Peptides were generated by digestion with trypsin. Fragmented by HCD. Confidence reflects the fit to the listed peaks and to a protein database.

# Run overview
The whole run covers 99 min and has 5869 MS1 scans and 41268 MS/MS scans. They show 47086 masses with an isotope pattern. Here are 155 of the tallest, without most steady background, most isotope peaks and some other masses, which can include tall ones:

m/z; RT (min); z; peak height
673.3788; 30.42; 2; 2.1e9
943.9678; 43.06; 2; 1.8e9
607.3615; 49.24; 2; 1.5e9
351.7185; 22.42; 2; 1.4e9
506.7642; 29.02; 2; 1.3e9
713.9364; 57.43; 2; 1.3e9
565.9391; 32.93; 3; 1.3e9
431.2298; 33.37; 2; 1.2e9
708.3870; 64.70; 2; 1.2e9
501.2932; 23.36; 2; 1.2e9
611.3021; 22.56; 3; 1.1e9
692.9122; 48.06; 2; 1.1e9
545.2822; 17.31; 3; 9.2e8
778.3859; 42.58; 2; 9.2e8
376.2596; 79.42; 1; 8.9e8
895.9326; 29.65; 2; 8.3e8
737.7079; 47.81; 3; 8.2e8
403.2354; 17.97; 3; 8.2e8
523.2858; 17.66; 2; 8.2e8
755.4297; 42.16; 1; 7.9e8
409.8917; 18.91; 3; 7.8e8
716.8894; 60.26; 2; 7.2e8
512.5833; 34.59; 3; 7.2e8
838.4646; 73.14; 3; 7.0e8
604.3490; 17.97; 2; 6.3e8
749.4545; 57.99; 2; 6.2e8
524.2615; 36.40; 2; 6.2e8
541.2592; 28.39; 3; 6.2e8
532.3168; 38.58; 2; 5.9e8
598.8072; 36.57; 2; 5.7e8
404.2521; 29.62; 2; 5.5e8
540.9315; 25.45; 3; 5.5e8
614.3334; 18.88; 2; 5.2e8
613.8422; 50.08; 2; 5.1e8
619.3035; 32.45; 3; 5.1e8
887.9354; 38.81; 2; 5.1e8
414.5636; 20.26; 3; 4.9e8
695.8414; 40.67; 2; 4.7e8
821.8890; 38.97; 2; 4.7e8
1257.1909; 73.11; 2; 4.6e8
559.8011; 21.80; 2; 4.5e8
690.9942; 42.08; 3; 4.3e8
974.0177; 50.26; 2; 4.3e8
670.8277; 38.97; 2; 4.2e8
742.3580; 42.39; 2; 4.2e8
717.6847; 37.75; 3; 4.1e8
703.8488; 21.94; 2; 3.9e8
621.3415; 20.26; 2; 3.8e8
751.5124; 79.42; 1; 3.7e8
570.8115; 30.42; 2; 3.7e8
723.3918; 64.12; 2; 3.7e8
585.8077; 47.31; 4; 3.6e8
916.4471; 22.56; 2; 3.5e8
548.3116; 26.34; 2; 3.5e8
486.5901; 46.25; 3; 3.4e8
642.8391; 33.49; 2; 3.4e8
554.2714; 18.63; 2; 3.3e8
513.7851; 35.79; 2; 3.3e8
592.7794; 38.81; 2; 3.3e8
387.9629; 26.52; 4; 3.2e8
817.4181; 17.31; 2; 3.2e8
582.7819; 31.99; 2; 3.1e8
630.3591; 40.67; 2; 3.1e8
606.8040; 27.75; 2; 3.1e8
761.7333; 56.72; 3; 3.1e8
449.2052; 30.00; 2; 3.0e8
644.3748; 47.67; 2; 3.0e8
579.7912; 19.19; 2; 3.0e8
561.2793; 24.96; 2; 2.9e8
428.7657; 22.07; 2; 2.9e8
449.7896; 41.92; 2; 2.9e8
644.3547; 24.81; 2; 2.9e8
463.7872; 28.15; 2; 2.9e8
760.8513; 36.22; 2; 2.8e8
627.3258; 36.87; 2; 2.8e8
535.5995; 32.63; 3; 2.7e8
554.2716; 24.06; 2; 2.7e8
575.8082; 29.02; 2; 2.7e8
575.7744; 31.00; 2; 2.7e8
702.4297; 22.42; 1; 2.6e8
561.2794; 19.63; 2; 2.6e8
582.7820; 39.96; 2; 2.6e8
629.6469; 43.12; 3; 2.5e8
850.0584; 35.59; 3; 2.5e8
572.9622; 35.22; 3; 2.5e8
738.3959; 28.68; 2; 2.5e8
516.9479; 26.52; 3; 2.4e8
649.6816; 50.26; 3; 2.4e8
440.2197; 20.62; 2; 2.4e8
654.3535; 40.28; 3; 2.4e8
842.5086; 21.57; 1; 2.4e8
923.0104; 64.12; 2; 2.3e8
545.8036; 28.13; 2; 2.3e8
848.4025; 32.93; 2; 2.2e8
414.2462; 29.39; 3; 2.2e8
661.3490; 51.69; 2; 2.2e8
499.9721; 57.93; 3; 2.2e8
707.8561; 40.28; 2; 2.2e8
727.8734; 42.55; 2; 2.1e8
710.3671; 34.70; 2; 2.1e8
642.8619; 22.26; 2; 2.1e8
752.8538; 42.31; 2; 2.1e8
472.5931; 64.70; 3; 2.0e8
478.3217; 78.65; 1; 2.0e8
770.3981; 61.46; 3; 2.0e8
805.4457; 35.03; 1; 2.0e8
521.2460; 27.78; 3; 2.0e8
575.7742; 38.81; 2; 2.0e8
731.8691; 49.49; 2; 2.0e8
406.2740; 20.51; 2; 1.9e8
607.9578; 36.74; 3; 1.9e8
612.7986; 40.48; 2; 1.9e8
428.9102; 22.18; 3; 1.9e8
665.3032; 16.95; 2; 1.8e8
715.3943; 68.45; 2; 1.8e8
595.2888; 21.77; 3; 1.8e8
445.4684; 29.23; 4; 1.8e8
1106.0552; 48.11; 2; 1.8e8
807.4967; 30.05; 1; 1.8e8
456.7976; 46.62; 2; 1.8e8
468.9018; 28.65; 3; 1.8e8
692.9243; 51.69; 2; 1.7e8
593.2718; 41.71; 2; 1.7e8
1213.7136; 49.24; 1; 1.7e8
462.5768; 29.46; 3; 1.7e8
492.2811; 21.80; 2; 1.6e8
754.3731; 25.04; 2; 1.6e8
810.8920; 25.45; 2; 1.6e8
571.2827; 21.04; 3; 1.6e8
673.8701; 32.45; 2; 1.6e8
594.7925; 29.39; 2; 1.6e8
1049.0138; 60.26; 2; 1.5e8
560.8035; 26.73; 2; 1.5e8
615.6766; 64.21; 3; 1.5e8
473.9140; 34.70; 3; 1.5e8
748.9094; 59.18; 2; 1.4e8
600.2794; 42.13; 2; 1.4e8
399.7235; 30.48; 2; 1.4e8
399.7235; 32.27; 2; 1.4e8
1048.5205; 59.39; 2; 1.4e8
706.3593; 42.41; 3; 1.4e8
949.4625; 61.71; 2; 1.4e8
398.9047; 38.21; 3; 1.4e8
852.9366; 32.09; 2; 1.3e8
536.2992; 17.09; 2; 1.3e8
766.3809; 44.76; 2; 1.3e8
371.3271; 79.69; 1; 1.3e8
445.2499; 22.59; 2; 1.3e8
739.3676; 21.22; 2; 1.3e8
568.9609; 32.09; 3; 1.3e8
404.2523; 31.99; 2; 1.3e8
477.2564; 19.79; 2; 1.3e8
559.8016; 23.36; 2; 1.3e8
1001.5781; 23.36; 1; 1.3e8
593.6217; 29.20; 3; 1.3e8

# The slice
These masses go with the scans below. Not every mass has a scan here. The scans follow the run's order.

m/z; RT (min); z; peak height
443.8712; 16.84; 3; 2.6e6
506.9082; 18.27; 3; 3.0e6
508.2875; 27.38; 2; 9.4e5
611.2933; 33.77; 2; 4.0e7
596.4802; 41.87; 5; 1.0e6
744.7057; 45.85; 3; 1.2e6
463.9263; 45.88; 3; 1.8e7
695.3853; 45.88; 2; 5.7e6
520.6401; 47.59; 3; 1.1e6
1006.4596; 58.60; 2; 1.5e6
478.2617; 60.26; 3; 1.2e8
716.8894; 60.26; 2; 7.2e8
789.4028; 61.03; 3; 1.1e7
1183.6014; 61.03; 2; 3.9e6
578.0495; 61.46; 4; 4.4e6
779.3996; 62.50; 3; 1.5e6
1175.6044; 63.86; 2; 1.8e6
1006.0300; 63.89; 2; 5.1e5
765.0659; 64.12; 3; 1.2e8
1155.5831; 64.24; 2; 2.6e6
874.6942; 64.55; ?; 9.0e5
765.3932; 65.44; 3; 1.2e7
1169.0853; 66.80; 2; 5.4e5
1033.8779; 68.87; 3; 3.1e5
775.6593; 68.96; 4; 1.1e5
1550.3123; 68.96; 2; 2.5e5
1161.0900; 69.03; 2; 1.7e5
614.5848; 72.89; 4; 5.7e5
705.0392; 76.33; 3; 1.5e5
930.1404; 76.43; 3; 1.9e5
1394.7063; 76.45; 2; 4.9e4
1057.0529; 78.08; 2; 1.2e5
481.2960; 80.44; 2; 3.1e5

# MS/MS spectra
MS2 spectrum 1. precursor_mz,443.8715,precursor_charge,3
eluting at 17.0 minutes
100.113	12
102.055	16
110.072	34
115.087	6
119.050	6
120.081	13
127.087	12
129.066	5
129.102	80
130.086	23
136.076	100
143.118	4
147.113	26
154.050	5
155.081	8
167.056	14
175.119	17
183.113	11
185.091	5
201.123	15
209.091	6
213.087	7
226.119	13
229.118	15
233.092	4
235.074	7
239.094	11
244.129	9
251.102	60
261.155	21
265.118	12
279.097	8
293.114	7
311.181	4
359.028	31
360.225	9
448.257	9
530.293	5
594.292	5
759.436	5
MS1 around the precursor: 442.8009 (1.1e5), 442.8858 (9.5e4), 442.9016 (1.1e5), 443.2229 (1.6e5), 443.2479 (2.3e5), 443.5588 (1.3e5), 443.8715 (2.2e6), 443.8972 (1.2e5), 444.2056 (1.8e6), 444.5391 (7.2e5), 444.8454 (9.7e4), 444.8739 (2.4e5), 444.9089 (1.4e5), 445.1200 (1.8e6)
Annotation:
y1 147.113
y2 261.155
y3 360.225
y5 594.292
b2 229.118
y1-H2O 129.102
y1-NH3 130.086
y2-NH3 244.129
y5-CH4SO 530.293
a2 201.123
immonium E 102.055
immonium Y 136.076
Sequence: IDYETNSM(ox)VNK
Posterior probability: 0.99

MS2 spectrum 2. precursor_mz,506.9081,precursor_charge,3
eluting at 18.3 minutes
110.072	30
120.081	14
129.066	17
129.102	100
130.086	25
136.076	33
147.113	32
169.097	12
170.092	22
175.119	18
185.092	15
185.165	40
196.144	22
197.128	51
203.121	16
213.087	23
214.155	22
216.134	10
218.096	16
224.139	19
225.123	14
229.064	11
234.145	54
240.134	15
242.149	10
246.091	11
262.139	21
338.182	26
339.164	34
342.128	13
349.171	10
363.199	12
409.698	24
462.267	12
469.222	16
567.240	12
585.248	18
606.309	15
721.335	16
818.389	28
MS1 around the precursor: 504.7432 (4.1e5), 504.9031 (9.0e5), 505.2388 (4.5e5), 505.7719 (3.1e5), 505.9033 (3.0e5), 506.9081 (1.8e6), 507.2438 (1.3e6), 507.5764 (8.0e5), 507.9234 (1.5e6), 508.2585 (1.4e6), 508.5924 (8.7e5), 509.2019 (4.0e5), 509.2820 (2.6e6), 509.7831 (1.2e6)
Annotation:
y1 147.113
y2 234.145
y3 349.171
y5 606.309
y6 721.335
y7 818.389
y7++ 409.698
b2 242.149
y1-H2O 129.102
y1-NH3 130.086
y2-H2O 216.134
b2-H2O 224.139
b2-NH3 225.123
b3-H2O 338.182
b3-NH3 339.164
b4-H2O 469.222
a2 214.155
int(PDE) 342.128
int(PDEKD) 585.248
Sequence: QLNMVDPDEKDSK
Posterior probability: 0.99

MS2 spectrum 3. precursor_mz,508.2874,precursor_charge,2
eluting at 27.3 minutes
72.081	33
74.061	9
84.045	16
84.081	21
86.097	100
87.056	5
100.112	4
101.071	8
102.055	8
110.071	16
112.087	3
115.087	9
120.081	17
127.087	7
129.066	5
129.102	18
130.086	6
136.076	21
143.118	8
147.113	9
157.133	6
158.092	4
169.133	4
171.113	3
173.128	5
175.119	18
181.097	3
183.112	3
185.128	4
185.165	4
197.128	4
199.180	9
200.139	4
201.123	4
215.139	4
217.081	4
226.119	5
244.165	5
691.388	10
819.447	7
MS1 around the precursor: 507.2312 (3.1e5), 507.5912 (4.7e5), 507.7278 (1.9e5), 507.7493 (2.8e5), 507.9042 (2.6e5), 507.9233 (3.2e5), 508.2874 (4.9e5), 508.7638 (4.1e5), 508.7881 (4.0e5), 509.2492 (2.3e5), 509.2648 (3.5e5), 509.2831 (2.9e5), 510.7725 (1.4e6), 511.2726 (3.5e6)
Annotation:
y1 175.119
y6 691.388
y7 819.447
b2 197.128
y1-NH3 158.092
a2 169.133
int(GA) 129.066
int(AL-CO) 157.133
int(AL) 185.128
int(PQ) 226.119
immonium V 72.081
immonium Q-NH3 84.045
immonium L/I 86.097
immonium Q 101.071
immonium R-NH3 112.087
immonium F 120.081
Sequence: VPQGALQFR
Posterior probability: 0.90

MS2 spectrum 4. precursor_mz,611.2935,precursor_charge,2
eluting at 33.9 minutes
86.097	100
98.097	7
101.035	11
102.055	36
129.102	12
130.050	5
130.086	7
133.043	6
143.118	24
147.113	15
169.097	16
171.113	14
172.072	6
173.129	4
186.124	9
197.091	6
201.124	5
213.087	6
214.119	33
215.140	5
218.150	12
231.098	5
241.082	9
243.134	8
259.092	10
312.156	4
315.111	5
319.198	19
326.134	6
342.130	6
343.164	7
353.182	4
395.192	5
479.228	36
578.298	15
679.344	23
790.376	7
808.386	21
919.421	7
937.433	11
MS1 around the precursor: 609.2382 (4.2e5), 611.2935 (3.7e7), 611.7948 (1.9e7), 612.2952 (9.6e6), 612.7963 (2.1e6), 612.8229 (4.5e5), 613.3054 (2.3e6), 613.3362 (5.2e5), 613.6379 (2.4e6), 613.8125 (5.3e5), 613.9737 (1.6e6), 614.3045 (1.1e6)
Annotation:
y1 147.113
y2 218.150
y3 319.198
y4 479.228
y5 578.298
y6 679.344
y7 808.386
y8 937.433
b2 172.072
y1-H2O 129.102
y1-NH3 130.086
y2-NH3 201.124
y7-H2O 790.376
y8-H2O 919.421
int(GL-CO) 143.118
int(GL) 171.113
int(ET-H2O) 213.087
int(LE-CO) 215.140
int(ET) 231.098
int(EE-H2O) 241.082
int(LE) 243.134
int(EE) 259.092
immonium L/I 86.097
immonium E 102.055
immonium C(cam) 133.043
Sequence: NGLEETVC(cam)TAK
Posterior probability: 0.95

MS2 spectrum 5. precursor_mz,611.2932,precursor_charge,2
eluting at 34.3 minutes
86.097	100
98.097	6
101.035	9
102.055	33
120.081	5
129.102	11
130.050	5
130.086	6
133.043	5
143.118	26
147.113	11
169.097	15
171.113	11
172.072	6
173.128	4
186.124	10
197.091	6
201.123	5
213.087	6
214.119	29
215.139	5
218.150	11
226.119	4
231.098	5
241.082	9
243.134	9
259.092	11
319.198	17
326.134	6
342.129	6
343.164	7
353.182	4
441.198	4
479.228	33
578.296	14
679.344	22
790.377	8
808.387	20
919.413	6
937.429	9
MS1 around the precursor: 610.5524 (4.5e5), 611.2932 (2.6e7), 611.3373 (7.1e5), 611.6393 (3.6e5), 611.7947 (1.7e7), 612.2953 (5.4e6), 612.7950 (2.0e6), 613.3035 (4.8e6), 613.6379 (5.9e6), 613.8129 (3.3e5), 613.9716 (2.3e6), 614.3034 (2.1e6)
Same precursor as scan 4 and at about the same time. Shared peaks include scan 4's y1, y2, y3, y4, y5, y6, y7 and y8.
Annotation:
y1 147.113
y2 218.150
y3 319.198
y4 479.228
y5 578.296
y6 679.344
y7 808.387
y8 937.429
b2 172.072
y1-H2O 129.102
y1-NH3 130.086
y2-NH3 201.123
y7-H2O 790.377
y8-H2O 919.413
int(GL-CO) 143.118
int(GL) 171.113
int(ET-H2O) 213.087
int(LE-CO) 215.139
int(ET) 231.098
int(EE-H2O) 241.082
int(LE) 243.134
int(EE) 259.092
immonium L/I 86.097
immonium E 102.055
immonium C(cam) 133.043
Sequence: NGLEETVC(cam)TAK
Posterior probability: 0.95

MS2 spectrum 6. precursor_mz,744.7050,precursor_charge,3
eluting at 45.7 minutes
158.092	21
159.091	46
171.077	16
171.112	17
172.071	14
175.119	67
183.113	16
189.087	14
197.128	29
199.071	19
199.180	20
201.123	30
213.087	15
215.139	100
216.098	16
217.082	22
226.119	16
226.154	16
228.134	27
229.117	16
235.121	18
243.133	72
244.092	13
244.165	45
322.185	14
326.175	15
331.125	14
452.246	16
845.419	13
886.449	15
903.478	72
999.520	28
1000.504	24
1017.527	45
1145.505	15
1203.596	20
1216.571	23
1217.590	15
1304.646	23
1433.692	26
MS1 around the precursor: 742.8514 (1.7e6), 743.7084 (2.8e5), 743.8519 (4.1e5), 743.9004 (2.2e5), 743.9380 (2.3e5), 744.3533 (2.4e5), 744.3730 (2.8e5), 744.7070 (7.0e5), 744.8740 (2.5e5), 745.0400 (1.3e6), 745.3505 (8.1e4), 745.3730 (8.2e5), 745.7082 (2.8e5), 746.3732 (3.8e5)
Annotation:
y1 175.119
y2 322.185
y7 903.478
y7++ 452.246
y8 1017.527
y9 1203.596
y10 1304.646
y11 1433.692
b2 243.133
y1-NH3 158.092
y7-NH3 886.449
y8-NH3 1000.504
a2 215.139
int(GL) 171.112
int(ES-CO) 189.087
int(ES-H2O) 199.071
int(ES) 217.082
int(GGL) 228.134
int(EGG) 244.092
int(SEGG) 331.125
immonium W 159.091
Sequence: IESEGGLIETWNPNNKQFR
Posterior probability: 0.90

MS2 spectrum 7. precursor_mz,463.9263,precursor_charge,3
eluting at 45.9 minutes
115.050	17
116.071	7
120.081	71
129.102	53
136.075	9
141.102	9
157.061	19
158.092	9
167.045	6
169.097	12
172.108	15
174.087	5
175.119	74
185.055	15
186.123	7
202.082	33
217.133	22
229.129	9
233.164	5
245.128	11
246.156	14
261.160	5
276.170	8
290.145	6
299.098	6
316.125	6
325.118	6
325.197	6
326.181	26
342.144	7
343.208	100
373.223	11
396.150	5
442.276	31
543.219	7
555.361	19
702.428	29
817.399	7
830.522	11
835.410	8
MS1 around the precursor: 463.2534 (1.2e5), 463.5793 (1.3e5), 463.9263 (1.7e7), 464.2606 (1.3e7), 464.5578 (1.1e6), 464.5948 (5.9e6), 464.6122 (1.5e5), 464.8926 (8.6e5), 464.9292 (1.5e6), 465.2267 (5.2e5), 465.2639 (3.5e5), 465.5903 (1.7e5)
Annotation:
y1 175.119
y2 246.156
y3 343.208
y3++ 172.108
y4 442.276
y5 555.361
y6 702.428
y7 830.522
b2 202.082
b3 316.125
b7 835.410
y1-NH3 158.092
y2-NH3 229.129
y3-H2O 325.197
y3-NH3 326.181
b2-NH3 185.055
b3-NH3 299.098
b4-NH3 396.150
b5-NH3 543.219
b7-H2O 817.399
a2 174.087
int(PA-CO) 141.102
int(PA) 169.097
int(PF-CO) 217.133
int(FL-CO) 233.164
int(PF) 245.128
int(FL) 261.160
int(FK) 276.170
int(PFK) 373.223
immonium F 120.081
Sequence: SNNPFKFLVPAR
Posterior probability: 0.99

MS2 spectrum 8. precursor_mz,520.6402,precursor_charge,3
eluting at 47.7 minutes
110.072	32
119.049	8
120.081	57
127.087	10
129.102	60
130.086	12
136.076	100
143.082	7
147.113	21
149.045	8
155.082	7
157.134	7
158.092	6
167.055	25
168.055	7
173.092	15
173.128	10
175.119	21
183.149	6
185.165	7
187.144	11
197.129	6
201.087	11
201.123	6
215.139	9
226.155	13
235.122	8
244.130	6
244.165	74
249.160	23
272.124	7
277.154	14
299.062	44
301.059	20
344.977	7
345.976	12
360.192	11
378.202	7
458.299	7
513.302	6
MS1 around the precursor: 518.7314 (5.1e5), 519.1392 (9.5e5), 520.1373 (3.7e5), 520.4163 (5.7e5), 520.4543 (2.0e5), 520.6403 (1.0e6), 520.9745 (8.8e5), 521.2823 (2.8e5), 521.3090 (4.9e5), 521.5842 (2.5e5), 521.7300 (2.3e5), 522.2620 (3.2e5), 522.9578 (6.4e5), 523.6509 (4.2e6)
Annotation:
y1 147.113
y2 244.165
y4 458.299
b2 201.087
y1-H2O 129.102
y1-NH3 130.086
y2-H2O 226.155
a2 173.092
int(DGV) 272.124
int(YIT-H2O) 360.192
int(YIT) 378.202
immonium Y 136.076
Sequence: AELKDGVLYITIPK
Posterior probability: 0.90

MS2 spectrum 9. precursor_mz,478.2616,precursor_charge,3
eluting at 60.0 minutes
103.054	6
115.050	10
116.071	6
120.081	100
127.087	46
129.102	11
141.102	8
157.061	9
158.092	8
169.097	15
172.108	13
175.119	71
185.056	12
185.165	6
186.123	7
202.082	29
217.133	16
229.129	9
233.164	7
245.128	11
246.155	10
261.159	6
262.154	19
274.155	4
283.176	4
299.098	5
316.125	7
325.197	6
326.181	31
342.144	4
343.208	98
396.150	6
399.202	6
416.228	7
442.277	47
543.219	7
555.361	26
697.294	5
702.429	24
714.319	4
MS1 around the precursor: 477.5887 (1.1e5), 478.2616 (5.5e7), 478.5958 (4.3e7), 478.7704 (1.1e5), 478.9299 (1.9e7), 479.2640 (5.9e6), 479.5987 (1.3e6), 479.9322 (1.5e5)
Relative to scan 7, the neutral mass is about 43.01 Da heavier. Recurring here: that scan's b3, y1, y2, y3, y3++, y4, y5 and y6.
Annotation:
y1 175.119
y2 246.155
y3 343.208
y3++ 172.108
y4 442.277
y5 555.361
y6 702.429
b2 202.082
b3 316.125
y1-NH3 158.092
y2-NH3 229.129
y3-H2O 325.197
y3-NH3 326.181
b2-NH3 185.056
b3-NH3 299.098
b4-NH3 396.150
b5-NH3 543.219
b6-NH3 714.319
int(PA-CO) 141.102
int(PA) 169.097
int(PF-CO) 217.133
int(FL-CO) 233.164
int(PF) 245.128
int(FL) 261.159
int(PFK(carb)) 416.228
immonium F 120.081
Sequence: SNNPFK(carb)FLVPAR
Posterior probability: 0.90

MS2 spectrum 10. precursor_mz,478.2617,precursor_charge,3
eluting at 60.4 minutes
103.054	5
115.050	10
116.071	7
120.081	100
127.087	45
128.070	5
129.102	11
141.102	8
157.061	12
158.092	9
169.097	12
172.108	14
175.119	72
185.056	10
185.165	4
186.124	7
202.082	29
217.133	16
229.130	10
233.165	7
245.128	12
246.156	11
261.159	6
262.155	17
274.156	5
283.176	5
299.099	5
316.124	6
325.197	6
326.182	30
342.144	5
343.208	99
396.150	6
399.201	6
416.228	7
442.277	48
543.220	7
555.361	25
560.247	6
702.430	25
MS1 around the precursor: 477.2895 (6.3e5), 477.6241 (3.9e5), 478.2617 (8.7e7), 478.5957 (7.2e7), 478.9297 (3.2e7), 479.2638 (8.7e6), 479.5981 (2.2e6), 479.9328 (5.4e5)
Annotation: none made
Sequence: no confident match

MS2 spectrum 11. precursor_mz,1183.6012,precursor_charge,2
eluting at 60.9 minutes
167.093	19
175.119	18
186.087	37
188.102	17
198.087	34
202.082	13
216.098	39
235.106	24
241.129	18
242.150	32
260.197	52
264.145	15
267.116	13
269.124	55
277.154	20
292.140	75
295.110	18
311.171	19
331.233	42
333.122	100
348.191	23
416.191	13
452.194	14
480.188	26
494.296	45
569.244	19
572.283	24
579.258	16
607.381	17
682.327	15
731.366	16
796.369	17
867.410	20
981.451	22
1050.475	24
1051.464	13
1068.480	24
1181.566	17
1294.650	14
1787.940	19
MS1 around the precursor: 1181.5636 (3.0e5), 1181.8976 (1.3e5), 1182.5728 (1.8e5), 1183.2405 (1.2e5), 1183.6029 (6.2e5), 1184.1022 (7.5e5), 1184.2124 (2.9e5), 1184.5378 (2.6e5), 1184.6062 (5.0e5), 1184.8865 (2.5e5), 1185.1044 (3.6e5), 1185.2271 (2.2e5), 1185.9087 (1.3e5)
Annotation:
y2 260.197
y3 331.233
y4 494.296
y5 607.381
y15 1787.940
b2 186.087
b3 333.122
b4 480.188
b5 579.258
b3-CH4SO 269.124
b4-CH4SO 416.191
a4 452.194
int(IYA) 348.191
int(PH(cam)YN) 569.244
int(PH(cam)YNL) 682.327
int(PH(cam)YNLN) 796.369
Sequence: NAM(ox)FVPH(cam)YNLNANSIIYALK
Posterior probability: 0.15
Other possibilities: NAM(ox)FVPH(cam)YNLNANSILYALK 0.15

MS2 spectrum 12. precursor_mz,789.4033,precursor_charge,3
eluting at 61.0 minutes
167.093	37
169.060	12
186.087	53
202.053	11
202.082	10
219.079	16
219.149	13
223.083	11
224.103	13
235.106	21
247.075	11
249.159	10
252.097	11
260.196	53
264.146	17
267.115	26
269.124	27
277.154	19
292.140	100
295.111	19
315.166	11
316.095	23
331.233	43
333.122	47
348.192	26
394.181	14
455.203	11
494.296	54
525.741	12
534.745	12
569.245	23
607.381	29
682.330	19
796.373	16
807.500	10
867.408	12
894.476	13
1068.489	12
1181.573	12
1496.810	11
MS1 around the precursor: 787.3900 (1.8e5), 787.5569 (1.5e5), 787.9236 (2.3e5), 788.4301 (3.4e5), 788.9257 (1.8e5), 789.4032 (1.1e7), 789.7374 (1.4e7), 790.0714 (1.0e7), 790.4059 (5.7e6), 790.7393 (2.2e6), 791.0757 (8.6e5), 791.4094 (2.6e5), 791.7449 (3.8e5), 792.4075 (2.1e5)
Annotation:
y2 260.196
y3 331.233
y4 494.296
y5 607.381
y7 807.500
y13 1496.810
y15++ 894.476
b2 186.087
b3 333.122
b2-NH3 169.060
b3-CH4SO 269.124
b3-NH3 316.095
int(NSI) 315.166
int(IYA) 348.192
int(M(ox)FV) 394.181
int(PH(cam)Y) 455.203
int(PH(cam)YN) 569.245
int(PH(cam)YNL) 682.330
int(PH(cam)YNLN) 796.373
Sequence: NAM(ox)FVPH(cam)YNLNANSIIYALK
Posterior probability: 0.20
Other possibilities: NAM(ox)FVPH(cam)YNLNANSILYALK 0.20

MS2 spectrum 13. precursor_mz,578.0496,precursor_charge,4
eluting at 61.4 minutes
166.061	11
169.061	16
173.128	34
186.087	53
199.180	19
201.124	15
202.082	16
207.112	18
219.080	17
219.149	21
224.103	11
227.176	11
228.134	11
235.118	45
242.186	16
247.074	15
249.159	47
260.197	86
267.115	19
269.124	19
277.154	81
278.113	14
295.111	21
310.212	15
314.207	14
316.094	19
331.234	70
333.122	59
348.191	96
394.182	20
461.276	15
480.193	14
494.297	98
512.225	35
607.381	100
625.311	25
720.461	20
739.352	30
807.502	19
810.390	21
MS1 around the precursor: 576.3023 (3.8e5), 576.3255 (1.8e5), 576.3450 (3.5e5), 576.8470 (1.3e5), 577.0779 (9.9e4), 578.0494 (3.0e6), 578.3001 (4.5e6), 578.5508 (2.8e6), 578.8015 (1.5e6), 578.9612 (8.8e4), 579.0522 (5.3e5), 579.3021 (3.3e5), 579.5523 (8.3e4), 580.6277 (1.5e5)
Annotation:
y2 260.197
y3 331.234
y4 494.297
y5 607.381
y6 720.461
y7 807.502
y8++ 461.276
b2 186.087
b3 333.122
b4 480.193
y2-H2O 242.186
y3-NH3 314.207
b2-NH3 169.061
b3-CH4SO 269.124
b3-NH3 316.094
int(SI-CO) 173.128
int(II-CO) 199.180
int(SI) 201.124
int(NS) 202.082
int(AM(ox)) 219.080
int(II) 227.176
int(NL) 228.134
int(PH) 235.118
int(IY-CO) 249.159
int(M(ox)F-CO) 267.115
int(IY) 277.154
int(YN) 278.113
int(M(ox)F) 295.111
int(IYA) 348.191
int(M(ox)FV) 394.182
int(PHYN) 512.225
int(PHYNL) 625.311
int(PHYNLN) 739.352
Sequence: NAM(ox)FVPHYNLNANSIIYALK
Posterior probability: 0.50
Other possibilities: NAM(ox)FVPHYNLNANSILYALK 0.50

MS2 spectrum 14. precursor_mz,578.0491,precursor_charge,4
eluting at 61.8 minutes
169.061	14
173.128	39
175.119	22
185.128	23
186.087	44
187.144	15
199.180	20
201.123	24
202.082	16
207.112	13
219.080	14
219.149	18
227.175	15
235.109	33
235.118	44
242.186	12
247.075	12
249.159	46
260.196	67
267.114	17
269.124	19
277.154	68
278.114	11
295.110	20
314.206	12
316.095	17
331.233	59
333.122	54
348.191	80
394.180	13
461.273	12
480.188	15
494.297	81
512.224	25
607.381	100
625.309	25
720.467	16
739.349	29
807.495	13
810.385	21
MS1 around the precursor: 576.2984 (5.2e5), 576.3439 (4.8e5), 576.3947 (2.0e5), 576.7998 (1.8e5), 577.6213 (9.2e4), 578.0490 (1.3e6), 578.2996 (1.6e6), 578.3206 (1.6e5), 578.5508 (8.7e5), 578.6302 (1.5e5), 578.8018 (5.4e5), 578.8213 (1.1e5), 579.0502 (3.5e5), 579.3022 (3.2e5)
Annotation:
y2 260.196
y3 331.233
y4 494.297
y5 607.381
y6 720.467
y7 807.495
y8++ 461.273
b2 186.087
b3 333.122
b4 480.188
y2-H2O 242.186
y3-NH3 314.206
b2-NH3 169.061
b3-CH4SO 269.124
b3-NH3 316.095
int(SI-CO) 173.128
int(AL) 185.128
int(II-CO) 199.180
int(SI) 201.123
int(NS) 202.082
int(YA-CO) 207.112
int(AM(ox)) 219.080
int(II) 227.175
int(YA) 235.109
int(PH) 235.118
int(IY-CO) 249.159
int(M(ox)F-CO) 267.114
int(IY) 277.154
int(YN) 278.114
int(M(ox)F) 295.110
int(IYA) 348.191
int(M(ox)FV) 394.180
int(PHYN) 512.224
int(PHYNL) 625.309
int(PHYNLN) 739.349
Sequence: NAM(ox)FVPHYNLNANSIIYALK
Posterior probability: 0.50
Other possibilities: NAM(ox)FVPHYNLNANSILYALK 0.50

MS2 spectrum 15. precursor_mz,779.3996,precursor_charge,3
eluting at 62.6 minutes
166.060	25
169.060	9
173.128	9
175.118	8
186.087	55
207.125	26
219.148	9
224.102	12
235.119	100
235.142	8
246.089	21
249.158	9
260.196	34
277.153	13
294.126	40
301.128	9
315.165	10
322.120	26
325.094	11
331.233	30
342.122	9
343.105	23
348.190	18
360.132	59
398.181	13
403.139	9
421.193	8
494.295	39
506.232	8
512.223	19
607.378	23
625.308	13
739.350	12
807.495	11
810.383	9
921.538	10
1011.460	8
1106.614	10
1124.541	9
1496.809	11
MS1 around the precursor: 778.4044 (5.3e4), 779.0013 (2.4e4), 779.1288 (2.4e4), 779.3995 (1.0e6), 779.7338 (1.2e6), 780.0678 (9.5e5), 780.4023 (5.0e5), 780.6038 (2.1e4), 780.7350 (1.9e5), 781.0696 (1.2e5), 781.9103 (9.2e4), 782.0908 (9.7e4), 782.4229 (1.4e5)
Annotation: none made
Sequence: none found

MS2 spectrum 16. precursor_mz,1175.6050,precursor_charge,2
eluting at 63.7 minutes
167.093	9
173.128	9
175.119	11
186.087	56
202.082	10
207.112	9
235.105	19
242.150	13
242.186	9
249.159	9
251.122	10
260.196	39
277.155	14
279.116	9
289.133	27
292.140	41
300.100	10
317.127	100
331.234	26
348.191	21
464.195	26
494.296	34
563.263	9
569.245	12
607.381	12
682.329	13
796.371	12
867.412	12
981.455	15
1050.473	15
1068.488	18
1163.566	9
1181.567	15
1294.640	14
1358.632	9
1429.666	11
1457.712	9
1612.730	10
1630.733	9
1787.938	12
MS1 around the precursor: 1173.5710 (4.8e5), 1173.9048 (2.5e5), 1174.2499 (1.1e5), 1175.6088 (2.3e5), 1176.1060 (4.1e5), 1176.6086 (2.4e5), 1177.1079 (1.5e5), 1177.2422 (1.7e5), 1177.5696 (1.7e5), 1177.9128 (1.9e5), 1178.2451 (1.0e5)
Annotation:
y2 260.196
y3 331.234
y4 494.296
y5 607.381
y15 1787.938
b2 186.087
b3 317.127
b4 464.195
b5 563.263
b11 1358.632
b12 1429.666
b14 1630.733
y2-H2O 242.186
b3-NH3 300.100
b14-H2O 1612.730
a3 289.133
int(NS) 202.082
int(IY-CO) 249.159
int(MF-CO) 251.122
int(IY) 277.155
int(MF) 279.116
int(PH(cam)) 292.140
int(IYA) 348.191
int(PH(cam)YN) 569.245
int(PH(cam)YNL) 682.329
int(PH(cam)YNLN) 796.371
Sequence: NAMFVPH(cam)YNLNANSIIYALK
Posterior probability: 0.35
Other possibilities: NAMFVPH(cam)YNLNANSILYALK 0.35

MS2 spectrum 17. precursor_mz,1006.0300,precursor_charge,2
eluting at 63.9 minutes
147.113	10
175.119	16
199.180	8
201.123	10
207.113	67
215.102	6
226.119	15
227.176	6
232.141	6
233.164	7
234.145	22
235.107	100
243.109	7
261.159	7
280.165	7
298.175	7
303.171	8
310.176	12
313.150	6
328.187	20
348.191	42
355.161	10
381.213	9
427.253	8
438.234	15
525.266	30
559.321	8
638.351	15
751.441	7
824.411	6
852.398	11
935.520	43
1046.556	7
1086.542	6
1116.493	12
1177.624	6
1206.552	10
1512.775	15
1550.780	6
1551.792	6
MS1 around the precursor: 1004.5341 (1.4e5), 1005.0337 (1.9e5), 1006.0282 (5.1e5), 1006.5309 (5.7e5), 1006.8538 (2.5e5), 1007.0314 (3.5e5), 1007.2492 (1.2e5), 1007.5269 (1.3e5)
Annotation:
y1 147.113
y2 234.145
y3 381.213
y4 438.234
y5 525.266
y6 638.351
y7 751.441
y9 935.520
y11 1177.624
y15 1550.780
b2 235.107
b3 348.191
y10-NH3 1046.556
a2 207.113
int(LL-CO) 199.180
int(LS) 201.123
int(QP) 226.119
int(LL) 227.176
int(FL-CO) 233.164
int(QN) 243.109
int(FL) 261.159
int(PSL-H2O) 280.165
int(PSL) 298.175
int(QPS) 313.150
y15 isotope 1551.792
Sequence: SFLLSGTQNQPSLLSGFSK
Posterior probability: 0.99

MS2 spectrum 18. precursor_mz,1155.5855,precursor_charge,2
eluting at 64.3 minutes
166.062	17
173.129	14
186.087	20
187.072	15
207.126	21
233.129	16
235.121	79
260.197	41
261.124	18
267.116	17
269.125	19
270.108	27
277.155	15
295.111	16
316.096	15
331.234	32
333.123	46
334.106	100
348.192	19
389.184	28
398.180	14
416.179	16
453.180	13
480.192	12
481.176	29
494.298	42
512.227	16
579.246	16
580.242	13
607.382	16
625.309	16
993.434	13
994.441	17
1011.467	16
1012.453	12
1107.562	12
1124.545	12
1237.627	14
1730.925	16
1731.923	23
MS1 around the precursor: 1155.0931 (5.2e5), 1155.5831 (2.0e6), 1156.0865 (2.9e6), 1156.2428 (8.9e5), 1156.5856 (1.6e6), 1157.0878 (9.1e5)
Annotation:
y2 260.197
y3 331.234
y4 494.298
y5 607.382
y15 1730.925
b2 187.072
b3 334.106
b4 481.176
b5 580.242
b3-CH4SO 270.108
b3-H2O 316.096
a4 453.180
int(IYA) 348.192
int(PHY) 398.180
int(PHYN) 512.227
int(PHYNL) 625.309
y15 isotope 1731.923
Sequence: N(deam)AM(ox)FVPHYNLNANSIIYALK
Posterior probability: 0.40
Other possibilities: N(deam)AM(ox)FVPHYNLNANSILYALK 0.40

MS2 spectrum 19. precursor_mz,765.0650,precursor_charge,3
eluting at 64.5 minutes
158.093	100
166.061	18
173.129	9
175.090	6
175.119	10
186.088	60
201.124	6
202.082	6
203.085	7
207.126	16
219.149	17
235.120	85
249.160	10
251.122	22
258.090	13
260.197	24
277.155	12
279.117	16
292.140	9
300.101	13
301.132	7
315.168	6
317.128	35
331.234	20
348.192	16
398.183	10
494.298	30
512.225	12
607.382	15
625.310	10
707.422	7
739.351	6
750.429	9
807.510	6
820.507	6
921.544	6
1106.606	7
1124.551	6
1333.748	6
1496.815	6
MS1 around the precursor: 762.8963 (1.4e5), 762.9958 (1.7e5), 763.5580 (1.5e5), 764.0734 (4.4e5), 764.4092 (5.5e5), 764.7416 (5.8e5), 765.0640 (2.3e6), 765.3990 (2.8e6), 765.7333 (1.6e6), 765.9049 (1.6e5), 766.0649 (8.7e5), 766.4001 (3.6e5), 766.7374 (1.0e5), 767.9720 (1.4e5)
Annotation:
y2 260.197
y3 331.234
y4 494.298
y5 607.382
y8 921.544
y12 1333.748
y13 1496.815
b2 186.088
b3 317.128
b3-NH3 300.101
a2 158.093
int(SI-CO) 173.129
int(AM-CO) 175.090
int(SI) 201.124
int(NS) 202.082
int(AM) 203.085
int(PH-CO) 207.126
int(PH) 235.120
int(IY-CO) 249.160
int(MF-CO) 251.122
int(IY) 277.155
int(MF) 279.117
int(HY) 301.132
int(NSI) 315.168
int(IYA) 348.192
int(PHY) 398.183
int(PHYN) 512.225
int(PHYNL) 625.310
int(PHYNLN) 739.351
Sequence: NAMFVPHYNLNANSIIYALK
Posterior probability: 0.50
Other possibilities: NAMFVPHYNLNANSILYALK 0.50

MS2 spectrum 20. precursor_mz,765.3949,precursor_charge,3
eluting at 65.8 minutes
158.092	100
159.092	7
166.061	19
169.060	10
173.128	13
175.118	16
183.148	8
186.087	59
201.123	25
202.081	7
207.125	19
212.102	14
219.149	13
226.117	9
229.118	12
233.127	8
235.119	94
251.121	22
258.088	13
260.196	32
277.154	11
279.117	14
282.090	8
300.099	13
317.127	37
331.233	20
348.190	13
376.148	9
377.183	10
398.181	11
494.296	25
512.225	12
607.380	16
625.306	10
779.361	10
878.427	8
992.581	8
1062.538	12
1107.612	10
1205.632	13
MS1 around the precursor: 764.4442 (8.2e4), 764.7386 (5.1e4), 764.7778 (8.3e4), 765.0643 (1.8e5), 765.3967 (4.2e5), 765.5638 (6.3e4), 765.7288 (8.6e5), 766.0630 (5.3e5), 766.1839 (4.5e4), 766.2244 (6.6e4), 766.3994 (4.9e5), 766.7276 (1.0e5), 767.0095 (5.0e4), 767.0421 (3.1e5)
Annotation:
y2 260.196
y3 331.233
y4 494.296
y5 607.380
y9 992.581
b2 186.087
b3 317.127
b2-NH3 169.060
b3-NH3 300.099
b7-H2O 779.361
a2 158.092
int(SI-CO) 173.128
int(SI) 201.123
int(NS) 202.081
int(PH-CO) 207.125
int(LN(deam)) 229.118
int(PH) 235.119
int(MF-CO) 251.121
int(IY) 277.154
int(MF) 279.117
int(IYA) 348.190
int(PHY) 398.181
int(PHYN) 512.225
int(PHYNL) 625.306
Sequence: NAMFVPHYNLN(deam)ANSIIYALK
Posterior probability: 0.40
Other possibilities: NAMFVPHYNLN(deam)ANSILYALK 0.40

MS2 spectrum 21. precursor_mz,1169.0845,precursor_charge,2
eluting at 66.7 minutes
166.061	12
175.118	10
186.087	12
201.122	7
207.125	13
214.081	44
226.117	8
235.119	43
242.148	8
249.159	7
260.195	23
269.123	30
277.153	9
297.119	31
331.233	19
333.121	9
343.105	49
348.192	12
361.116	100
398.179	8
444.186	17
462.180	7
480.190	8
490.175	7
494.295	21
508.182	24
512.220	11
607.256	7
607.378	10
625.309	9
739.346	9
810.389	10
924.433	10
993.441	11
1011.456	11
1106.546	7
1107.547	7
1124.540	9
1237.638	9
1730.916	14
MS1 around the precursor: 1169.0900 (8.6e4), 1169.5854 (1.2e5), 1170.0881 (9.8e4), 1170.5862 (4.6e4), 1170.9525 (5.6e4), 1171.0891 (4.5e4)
Annotation:
y2 260.195
y3 331.233
y4 494.295
y5 607.378
y15 1730.916
b2 214.081
b3 361.116
b4 508.182
b5 607.256
b3-CH4SO 297.119
b3-H2O 343.105
b4-CH4SO 444.186
b4-H2O 490.175
a2 186.087
a3 333.121
a4 480.190
int(SI) 201.122
int(PH-CO) 207.125
int(PH) 235.119
int(IY-CO) 249.159
int(IY) 277.153
int(IYA) 348.192
int(PHY) 398.179
int(PHYN) 512.220
int(PHYNL) 625.309
int(PHYNLN) 739.346
Sequence: (fo)-NAM(ox)FVPHYNLNANSIIYALK
Posterior probability: 0.20
Other possibilities: (fo)-NAM(ox)FVPHYNLNANSILYALK 0.20

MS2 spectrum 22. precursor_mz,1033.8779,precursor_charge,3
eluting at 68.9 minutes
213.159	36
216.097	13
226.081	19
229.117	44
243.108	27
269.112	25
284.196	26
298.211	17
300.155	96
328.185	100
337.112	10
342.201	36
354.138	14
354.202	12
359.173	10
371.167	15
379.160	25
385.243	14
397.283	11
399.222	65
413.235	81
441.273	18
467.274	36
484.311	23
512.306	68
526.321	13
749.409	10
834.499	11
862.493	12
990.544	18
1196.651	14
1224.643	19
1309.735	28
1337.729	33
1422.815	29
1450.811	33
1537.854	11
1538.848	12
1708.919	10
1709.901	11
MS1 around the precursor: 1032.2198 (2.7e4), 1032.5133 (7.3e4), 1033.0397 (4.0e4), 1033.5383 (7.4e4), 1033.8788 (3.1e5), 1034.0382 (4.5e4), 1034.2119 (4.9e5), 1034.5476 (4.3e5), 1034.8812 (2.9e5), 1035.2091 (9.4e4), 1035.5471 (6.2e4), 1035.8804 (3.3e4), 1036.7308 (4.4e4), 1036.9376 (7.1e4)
Annotation:
y2 269.112
b2 213.159
b3 328.185
b4 441.273
b5 512.306
y3-H2O 379.160
a5 484.311
int(LAI) 298.211
int(DLA) 300.155
int(LDL) 342.201
int(QNQ) 371.167
int(LDLA) 413.235
int(PVNR) 467.274
Sequence: VLDLAIPVNRPGQLQSFLLSGNQNQQSY
Posterior probability: 0.60

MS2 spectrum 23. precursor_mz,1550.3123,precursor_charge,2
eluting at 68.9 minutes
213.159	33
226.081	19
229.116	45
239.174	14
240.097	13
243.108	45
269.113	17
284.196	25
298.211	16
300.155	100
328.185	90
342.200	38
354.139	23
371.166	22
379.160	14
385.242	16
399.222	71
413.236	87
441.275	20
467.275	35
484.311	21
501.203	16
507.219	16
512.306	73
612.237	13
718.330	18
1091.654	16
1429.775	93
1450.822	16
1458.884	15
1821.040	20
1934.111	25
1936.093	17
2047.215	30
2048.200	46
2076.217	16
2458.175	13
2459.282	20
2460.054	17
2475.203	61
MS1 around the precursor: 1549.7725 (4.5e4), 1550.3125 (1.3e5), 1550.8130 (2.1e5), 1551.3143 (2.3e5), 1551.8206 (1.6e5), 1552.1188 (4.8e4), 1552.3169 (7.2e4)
Annotation:
y2 269.113
b2 213.159
b3 328.185
b5 512.306
b10 1091.654
y3-H2O 379.160
y4-H2O 507.219
a5 484.311
int(LAI) 298.211
int(DLA) 300.155
int(LDL) 342.200
int(QNQ) 371.166
int(LDLA) 413.236
Sequence: VLDLAIPVNRPGQLQSFLLSGNQNQQSY
Posterior probability: 0.90

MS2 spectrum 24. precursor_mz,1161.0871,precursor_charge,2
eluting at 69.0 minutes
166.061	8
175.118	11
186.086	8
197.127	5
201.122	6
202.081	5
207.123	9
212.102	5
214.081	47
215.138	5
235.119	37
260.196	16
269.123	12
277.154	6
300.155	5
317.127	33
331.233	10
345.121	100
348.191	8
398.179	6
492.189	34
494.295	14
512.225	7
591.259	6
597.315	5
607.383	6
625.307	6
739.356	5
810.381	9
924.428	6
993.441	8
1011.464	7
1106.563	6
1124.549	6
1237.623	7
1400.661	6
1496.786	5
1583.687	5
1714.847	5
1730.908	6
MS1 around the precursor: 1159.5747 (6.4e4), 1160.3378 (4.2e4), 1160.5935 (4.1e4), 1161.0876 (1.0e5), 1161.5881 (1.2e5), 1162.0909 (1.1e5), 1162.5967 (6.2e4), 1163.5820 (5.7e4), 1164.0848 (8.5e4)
Annotation:
y2 260.196
y3 331.233
y4 494.295
y5 607.383
y15 1730.908
b2 214.081
b3 345.121
b4 492.189
b5 591.259
b14-H2O 1583.687
a2 186.086
a3 317.127
int(VP) 197.127
int(SI) 201.122
int(NS) 202.081
int(PH-CO) 207.123
int(PH) 235.119
int(IY) 277.154
int(IYA) 348.191
int(PHY) 398.179
int(PHYN) 512.225
int(PHYNL) 625.307
Sequence: (fo)-NAMFVPHYNLNANSIIYALK
Posterior probability: 0.45
Other possibilities: (fo)-NAMFVPHYNLNANSILYALK 0.45

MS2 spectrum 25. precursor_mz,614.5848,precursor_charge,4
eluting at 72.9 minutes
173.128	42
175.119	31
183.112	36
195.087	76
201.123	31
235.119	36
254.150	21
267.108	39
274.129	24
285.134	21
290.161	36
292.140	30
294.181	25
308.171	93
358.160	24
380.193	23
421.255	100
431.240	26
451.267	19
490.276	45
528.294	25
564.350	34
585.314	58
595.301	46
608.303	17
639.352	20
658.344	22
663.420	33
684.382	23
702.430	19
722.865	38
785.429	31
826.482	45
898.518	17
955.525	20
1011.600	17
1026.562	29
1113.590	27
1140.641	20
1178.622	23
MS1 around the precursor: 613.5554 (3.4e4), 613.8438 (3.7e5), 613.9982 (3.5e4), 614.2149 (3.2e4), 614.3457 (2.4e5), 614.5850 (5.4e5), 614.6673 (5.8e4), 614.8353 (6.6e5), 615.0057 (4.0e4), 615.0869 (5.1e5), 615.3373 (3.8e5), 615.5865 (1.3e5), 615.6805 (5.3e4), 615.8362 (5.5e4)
Annotation:
y2 294.181
y3 431.240
y4 528.294
y5 585.314
y6 684.382
y7 785.429
y8 898.518
y9 1011.600
y10 1140.641
y11++ 639.352
b2 195.087
b3 308.171
b4 421.255
b5 595.301
b10 1178.622
b11++ 658.344
b12++ 722.865
b3-H2O 290.161
int(TV-CO) 173.128
int(TV-H2O) 183.112
int(TV) 201.123
int(PH) 235.119
int(VGP) 254.150
int(HE) 267.108
int(HF) 285.134
int(GPH) 292.140
int(IED) 358.160
int(IHE) 380.193
Sequence: HGIIC(pam)IEDLIHEILTVGPHFK
Posterior probability: 0.90

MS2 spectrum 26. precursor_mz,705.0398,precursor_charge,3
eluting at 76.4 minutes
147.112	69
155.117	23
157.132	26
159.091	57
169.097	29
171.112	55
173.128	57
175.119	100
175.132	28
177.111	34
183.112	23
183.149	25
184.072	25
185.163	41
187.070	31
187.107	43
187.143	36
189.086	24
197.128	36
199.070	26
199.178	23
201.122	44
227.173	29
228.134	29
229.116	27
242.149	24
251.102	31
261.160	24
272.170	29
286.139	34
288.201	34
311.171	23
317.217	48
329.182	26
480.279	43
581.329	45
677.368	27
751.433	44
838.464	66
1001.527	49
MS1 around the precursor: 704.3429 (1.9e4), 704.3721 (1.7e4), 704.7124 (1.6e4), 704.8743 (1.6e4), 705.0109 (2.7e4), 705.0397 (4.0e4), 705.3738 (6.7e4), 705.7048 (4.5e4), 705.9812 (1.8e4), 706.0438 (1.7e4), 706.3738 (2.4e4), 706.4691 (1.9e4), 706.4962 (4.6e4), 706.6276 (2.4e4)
Annotation:
y1 147.112
y3 317.217
y4 480.279
y5 581.329
y7 751.433
y8 838.464
y9 1001.527
b2-H2O 199.070
a2 189.086
int(GVA) 228.134
int(VAA) 242.149
int(SLQ-H2O) 311.171
int(SLQ) 329.182
immonium W 159.091
Sequence: ESLQWGVAAGLYSGLTYGLK
Posterior probability: 0.90

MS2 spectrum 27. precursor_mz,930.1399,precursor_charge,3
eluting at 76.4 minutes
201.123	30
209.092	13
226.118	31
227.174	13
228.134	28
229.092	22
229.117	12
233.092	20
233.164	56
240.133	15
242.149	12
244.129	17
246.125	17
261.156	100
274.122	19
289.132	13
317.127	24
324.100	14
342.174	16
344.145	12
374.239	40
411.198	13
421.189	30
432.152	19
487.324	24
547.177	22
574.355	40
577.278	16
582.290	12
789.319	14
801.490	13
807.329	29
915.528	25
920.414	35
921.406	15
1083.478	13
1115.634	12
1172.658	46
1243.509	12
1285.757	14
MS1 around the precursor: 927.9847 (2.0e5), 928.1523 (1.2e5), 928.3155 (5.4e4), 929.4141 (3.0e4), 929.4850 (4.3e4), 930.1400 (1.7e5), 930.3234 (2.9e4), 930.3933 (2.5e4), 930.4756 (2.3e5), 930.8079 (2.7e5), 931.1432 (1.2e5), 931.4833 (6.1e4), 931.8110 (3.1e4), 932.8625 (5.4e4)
Annotation:
y3 374.239
y4 487.324
y5 574.355
y7 801.490
y8 915.528
y10 1115.634
y11 1172.658
y12 1285.757
b2 261.156
b3 421.189
b5 577.278
b7 807.329
b8 920.414
b9 1083.478
b10 1243.509
y2-NH3 244.129
b7-H2O 789.319
a2 233.164
int(SL) 201.123
int(LL) 227.174
int(LN) 228.134
int(NN) 229.092
int(DI) 229.117
int(C(cam)L-CO) 246.125
int(C(cam)L) 274.122
int(C(cam)GV) 317.127
int(YC(cam)) 324.100
int(LNN) 342.174
int(DDI) 344.145
int(C(cam)GVD) 432.152
Sequence: LFC(cam)GVDDIYC(cam)LFLGSLNNLSLLNK
Posterior probability: 0.99

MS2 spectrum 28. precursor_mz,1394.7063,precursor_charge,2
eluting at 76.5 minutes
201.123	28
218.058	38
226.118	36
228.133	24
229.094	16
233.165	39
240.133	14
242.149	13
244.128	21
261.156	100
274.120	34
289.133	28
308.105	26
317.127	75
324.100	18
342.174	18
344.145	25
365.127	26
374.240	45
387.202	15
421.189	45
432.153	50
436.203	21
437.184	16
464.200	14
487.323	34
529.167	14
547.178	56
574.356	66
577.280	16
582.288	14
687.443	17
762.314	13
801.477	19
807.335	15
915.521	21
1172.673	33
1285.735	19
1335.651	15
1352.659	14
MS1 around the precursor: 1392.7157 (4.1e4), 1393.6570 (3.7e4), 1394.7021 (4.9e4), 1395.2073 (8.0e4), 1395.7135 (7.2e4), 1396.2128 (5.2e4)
The same neutral mass as scan 27, in a different charge state and at about the same time. The peaks in common include scan 27's b7, y3, y4, y5, y7, y8, y11 and y12.
Annotation:
y3 374.240
y4 487.323
y5 574.356
y6 687.443
y7 801.477
y8 915.521
y11 1172.673
y12 1285.735
b2 261.156
b3 421.189
b5 577.280
b7 807.335
y2-NH3 244.128
a2 233.165
int(SL) 201.123
int(C(cam)G) 218.058
int(LN) 228.133
int(NN) 229.094
int(C(cam)L) 274.120
int(FC(cam)) 308.105
int(C(cam)GV) 317.127
int(YC(cam)) 324.100
int(LNN) 342.174
int(DDI) 344.145
int(FC(cam)G) 365.127
int(C(cam)GVD) 432.153
int(IYC(cam)) 437.184
Sequence: LFC(cam)GVDDIYC(cam)LFLGSLNNLSLLNK
Posterior probability: 0.99

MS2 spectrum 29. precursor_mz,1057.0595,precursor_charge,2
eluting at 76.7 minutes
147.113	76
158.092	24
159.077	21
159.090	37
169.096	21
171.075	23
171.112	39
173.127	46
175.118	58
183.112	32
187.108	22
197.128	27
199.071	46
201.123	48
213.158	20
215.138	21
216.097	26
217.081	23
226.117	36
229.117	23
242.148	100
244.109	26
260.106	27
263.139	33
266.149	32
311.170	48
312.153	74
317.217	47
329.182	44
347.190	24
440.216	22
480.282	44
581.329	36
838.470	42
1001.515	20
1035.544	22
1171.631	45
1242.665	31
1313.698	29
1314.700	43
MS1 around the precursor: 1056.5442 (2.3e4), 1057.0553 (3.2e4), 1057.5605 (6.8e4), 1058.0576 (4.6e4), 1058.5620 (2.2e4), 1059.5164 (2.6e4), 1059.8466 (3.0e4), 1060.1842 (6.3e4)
The same neutral mass as scan 26, in a different charge state and at about the same time. The peaks in common include scan 26's y1, y3, y4, y5, y8 and y9.
Annotation:
y1 147.113
y3 317.217
y4 480.282
y5 581.329
y8 838.470
y9 1001.515
y11 1171.631
y12 1242.665
y13 1313.698
b2 217.081
b2-H2O 199.071
b3-H2O 312.153
b4-H2O 440.216
int(VAA) 242.148
int(SLQ-H2O) 311.170
int(SLQ) 329.182
immonium W 159.090
y13 isotope 1314.700
Sequence: ESLQWGVAAGLYSGLTYGLK
Posterior probability: 0.90

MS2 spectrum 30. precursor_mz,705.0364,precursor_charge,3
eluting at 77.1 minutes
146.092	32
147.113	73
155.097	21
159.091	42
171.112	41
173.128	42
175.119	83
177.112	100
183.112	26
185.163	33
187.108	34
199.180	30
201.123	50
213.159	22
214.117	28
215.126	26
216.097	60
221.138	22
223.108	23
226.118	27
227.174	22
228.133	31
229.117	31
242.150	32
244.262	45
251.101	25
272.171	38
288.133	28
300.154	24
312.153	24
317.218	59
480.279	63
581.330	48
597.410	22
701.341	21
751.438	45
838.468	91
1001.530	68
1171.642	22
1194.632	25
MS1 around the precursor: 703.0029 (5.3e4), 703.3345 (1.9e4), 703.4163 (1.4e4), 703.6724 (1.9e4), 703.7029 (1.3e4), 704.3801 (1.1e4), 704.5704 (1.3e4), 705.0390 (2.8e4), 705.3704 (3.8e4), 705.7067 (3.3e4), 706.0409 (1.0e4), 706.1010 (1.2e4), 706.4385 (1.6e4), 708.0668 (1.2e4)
The same precursor as scan 26. Recurring here: scan 26's y1, y3, y4, y5, y7, y8 and y9.
Annotation:
y1 147.113
y3 317.218
y4 480.279
y5 581.330
y7 751.438
y8 838.468
y9 1001.530
y11 1171.642
b3-H2O 312.153
int(GVA) 228.133
int(VAA) 242.150
immonium W 159.091
Sequence: ESLQWGVAAGLYSGLTYGLK
Posterior probability: 0.90

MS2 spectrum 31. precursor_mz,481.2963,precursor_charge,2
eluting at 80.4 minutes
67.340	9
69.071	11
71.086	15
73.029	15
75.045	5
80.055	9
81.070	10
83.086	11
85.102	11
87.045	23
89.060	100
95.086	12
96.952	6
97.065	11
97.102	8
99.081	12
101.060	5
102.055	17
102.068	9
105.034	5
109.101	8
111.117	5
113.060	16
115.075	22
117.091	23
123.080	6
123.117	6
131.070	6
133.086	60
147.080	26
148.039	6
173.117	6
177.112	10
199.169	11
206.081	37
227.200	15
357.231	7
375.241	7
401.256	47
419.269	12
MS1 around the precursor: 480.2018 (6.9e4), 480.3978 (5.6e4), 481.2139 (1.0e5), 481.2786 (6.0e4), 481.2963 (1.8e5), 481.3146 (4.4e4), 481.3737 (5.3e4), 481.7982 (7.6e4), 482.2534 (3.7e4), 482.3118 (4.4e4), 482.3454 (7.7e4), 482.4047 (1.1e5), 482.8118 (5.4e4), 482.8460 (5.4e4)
Annotation: none made
Sequence: unassigned

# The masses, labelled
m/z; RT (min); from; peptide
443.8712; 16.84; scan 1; IDYETNSM(ox)VNK
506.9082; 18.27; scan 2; QLNMVDPDEKDSK
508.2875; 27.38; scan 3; VPQGALQFR
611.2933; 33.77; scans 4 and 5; NGLEETVC(cam)TAK
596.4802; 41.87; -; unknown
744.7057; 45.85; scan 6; IESEGGLIETWNPNNKQFR
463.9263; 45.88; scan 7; SNNPFKFLVPAR
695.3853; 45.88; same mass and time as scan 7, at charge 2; SNNPFKFLVPAR
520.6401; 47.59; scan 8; AELKDGVLYITIPK
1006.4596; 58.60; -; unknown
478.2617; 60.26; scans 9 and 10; SNNPFK(carb)FLVPAR
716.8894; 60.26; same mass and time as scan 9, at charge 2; SNNPFK(carb)FLVPAR
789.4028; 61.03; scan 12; NAM(ox)FVPH(cam)YNLNANSIIYALK (only a guess)
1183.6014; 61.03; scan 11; NAM(ox)FVPH(cam)YNLNANSIIYALK (only a guess)
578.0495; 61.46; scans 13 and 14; NAM(ox)FVPHYNLNANSIIYALK (I or L uncertain)
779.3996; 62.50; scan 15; unknown
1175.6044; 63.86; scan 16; NAMFVPH(cam)YNLNANSIIYALK (only a guess)
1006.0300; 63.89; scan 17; SFLLSGTQNQPSLLSGFSK
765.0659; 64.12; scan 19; NAMFVPHYNLNANSIIYALK (I or L uncertain)
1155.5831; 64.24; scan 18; N(deam)AM(ox)FVPHYNLNANSIIYALK (only a guess)
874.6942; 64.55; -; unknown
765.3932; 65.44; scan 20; NAMFVPHYNLN(deam)ANSIIYALK (only a guess)
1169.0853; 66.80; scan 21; (fo)-NAM(ox)FVPHYNLNANSIIYALK (only a guess)
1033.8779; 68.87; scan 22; VLDLAIPVNRPGQLQSFLLSGNQNQQSY (uncertain)
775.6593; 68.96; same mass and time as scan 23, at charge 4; VLDLAIPVNRPGQLQSFLLSGNQNQQSY
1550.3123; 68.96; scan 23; VLDLAIPVNRPGQLQSFLLSGNQNQQSY
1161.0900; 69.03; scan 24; (fo)-NAMFVPHYNLNANSIIYALK (I or L uncertain)
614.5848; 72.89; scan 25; HGIIC(pam)IEDLIHEILTVGPHFK
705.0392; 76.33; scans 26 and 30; ESLQWGVAAGLYSGLTYGLK
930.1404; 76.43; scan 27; LFC(cam)GVDDIYC(cam)LFLGSLNNLSLLNK
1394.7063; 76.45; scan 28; LFC(cam)GVDDIYC(cam)LFLGSLNNLSLLNK
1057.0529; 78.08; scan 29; ESLQWGVAAGLYSGLTYGLK
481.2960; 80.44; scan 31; unknown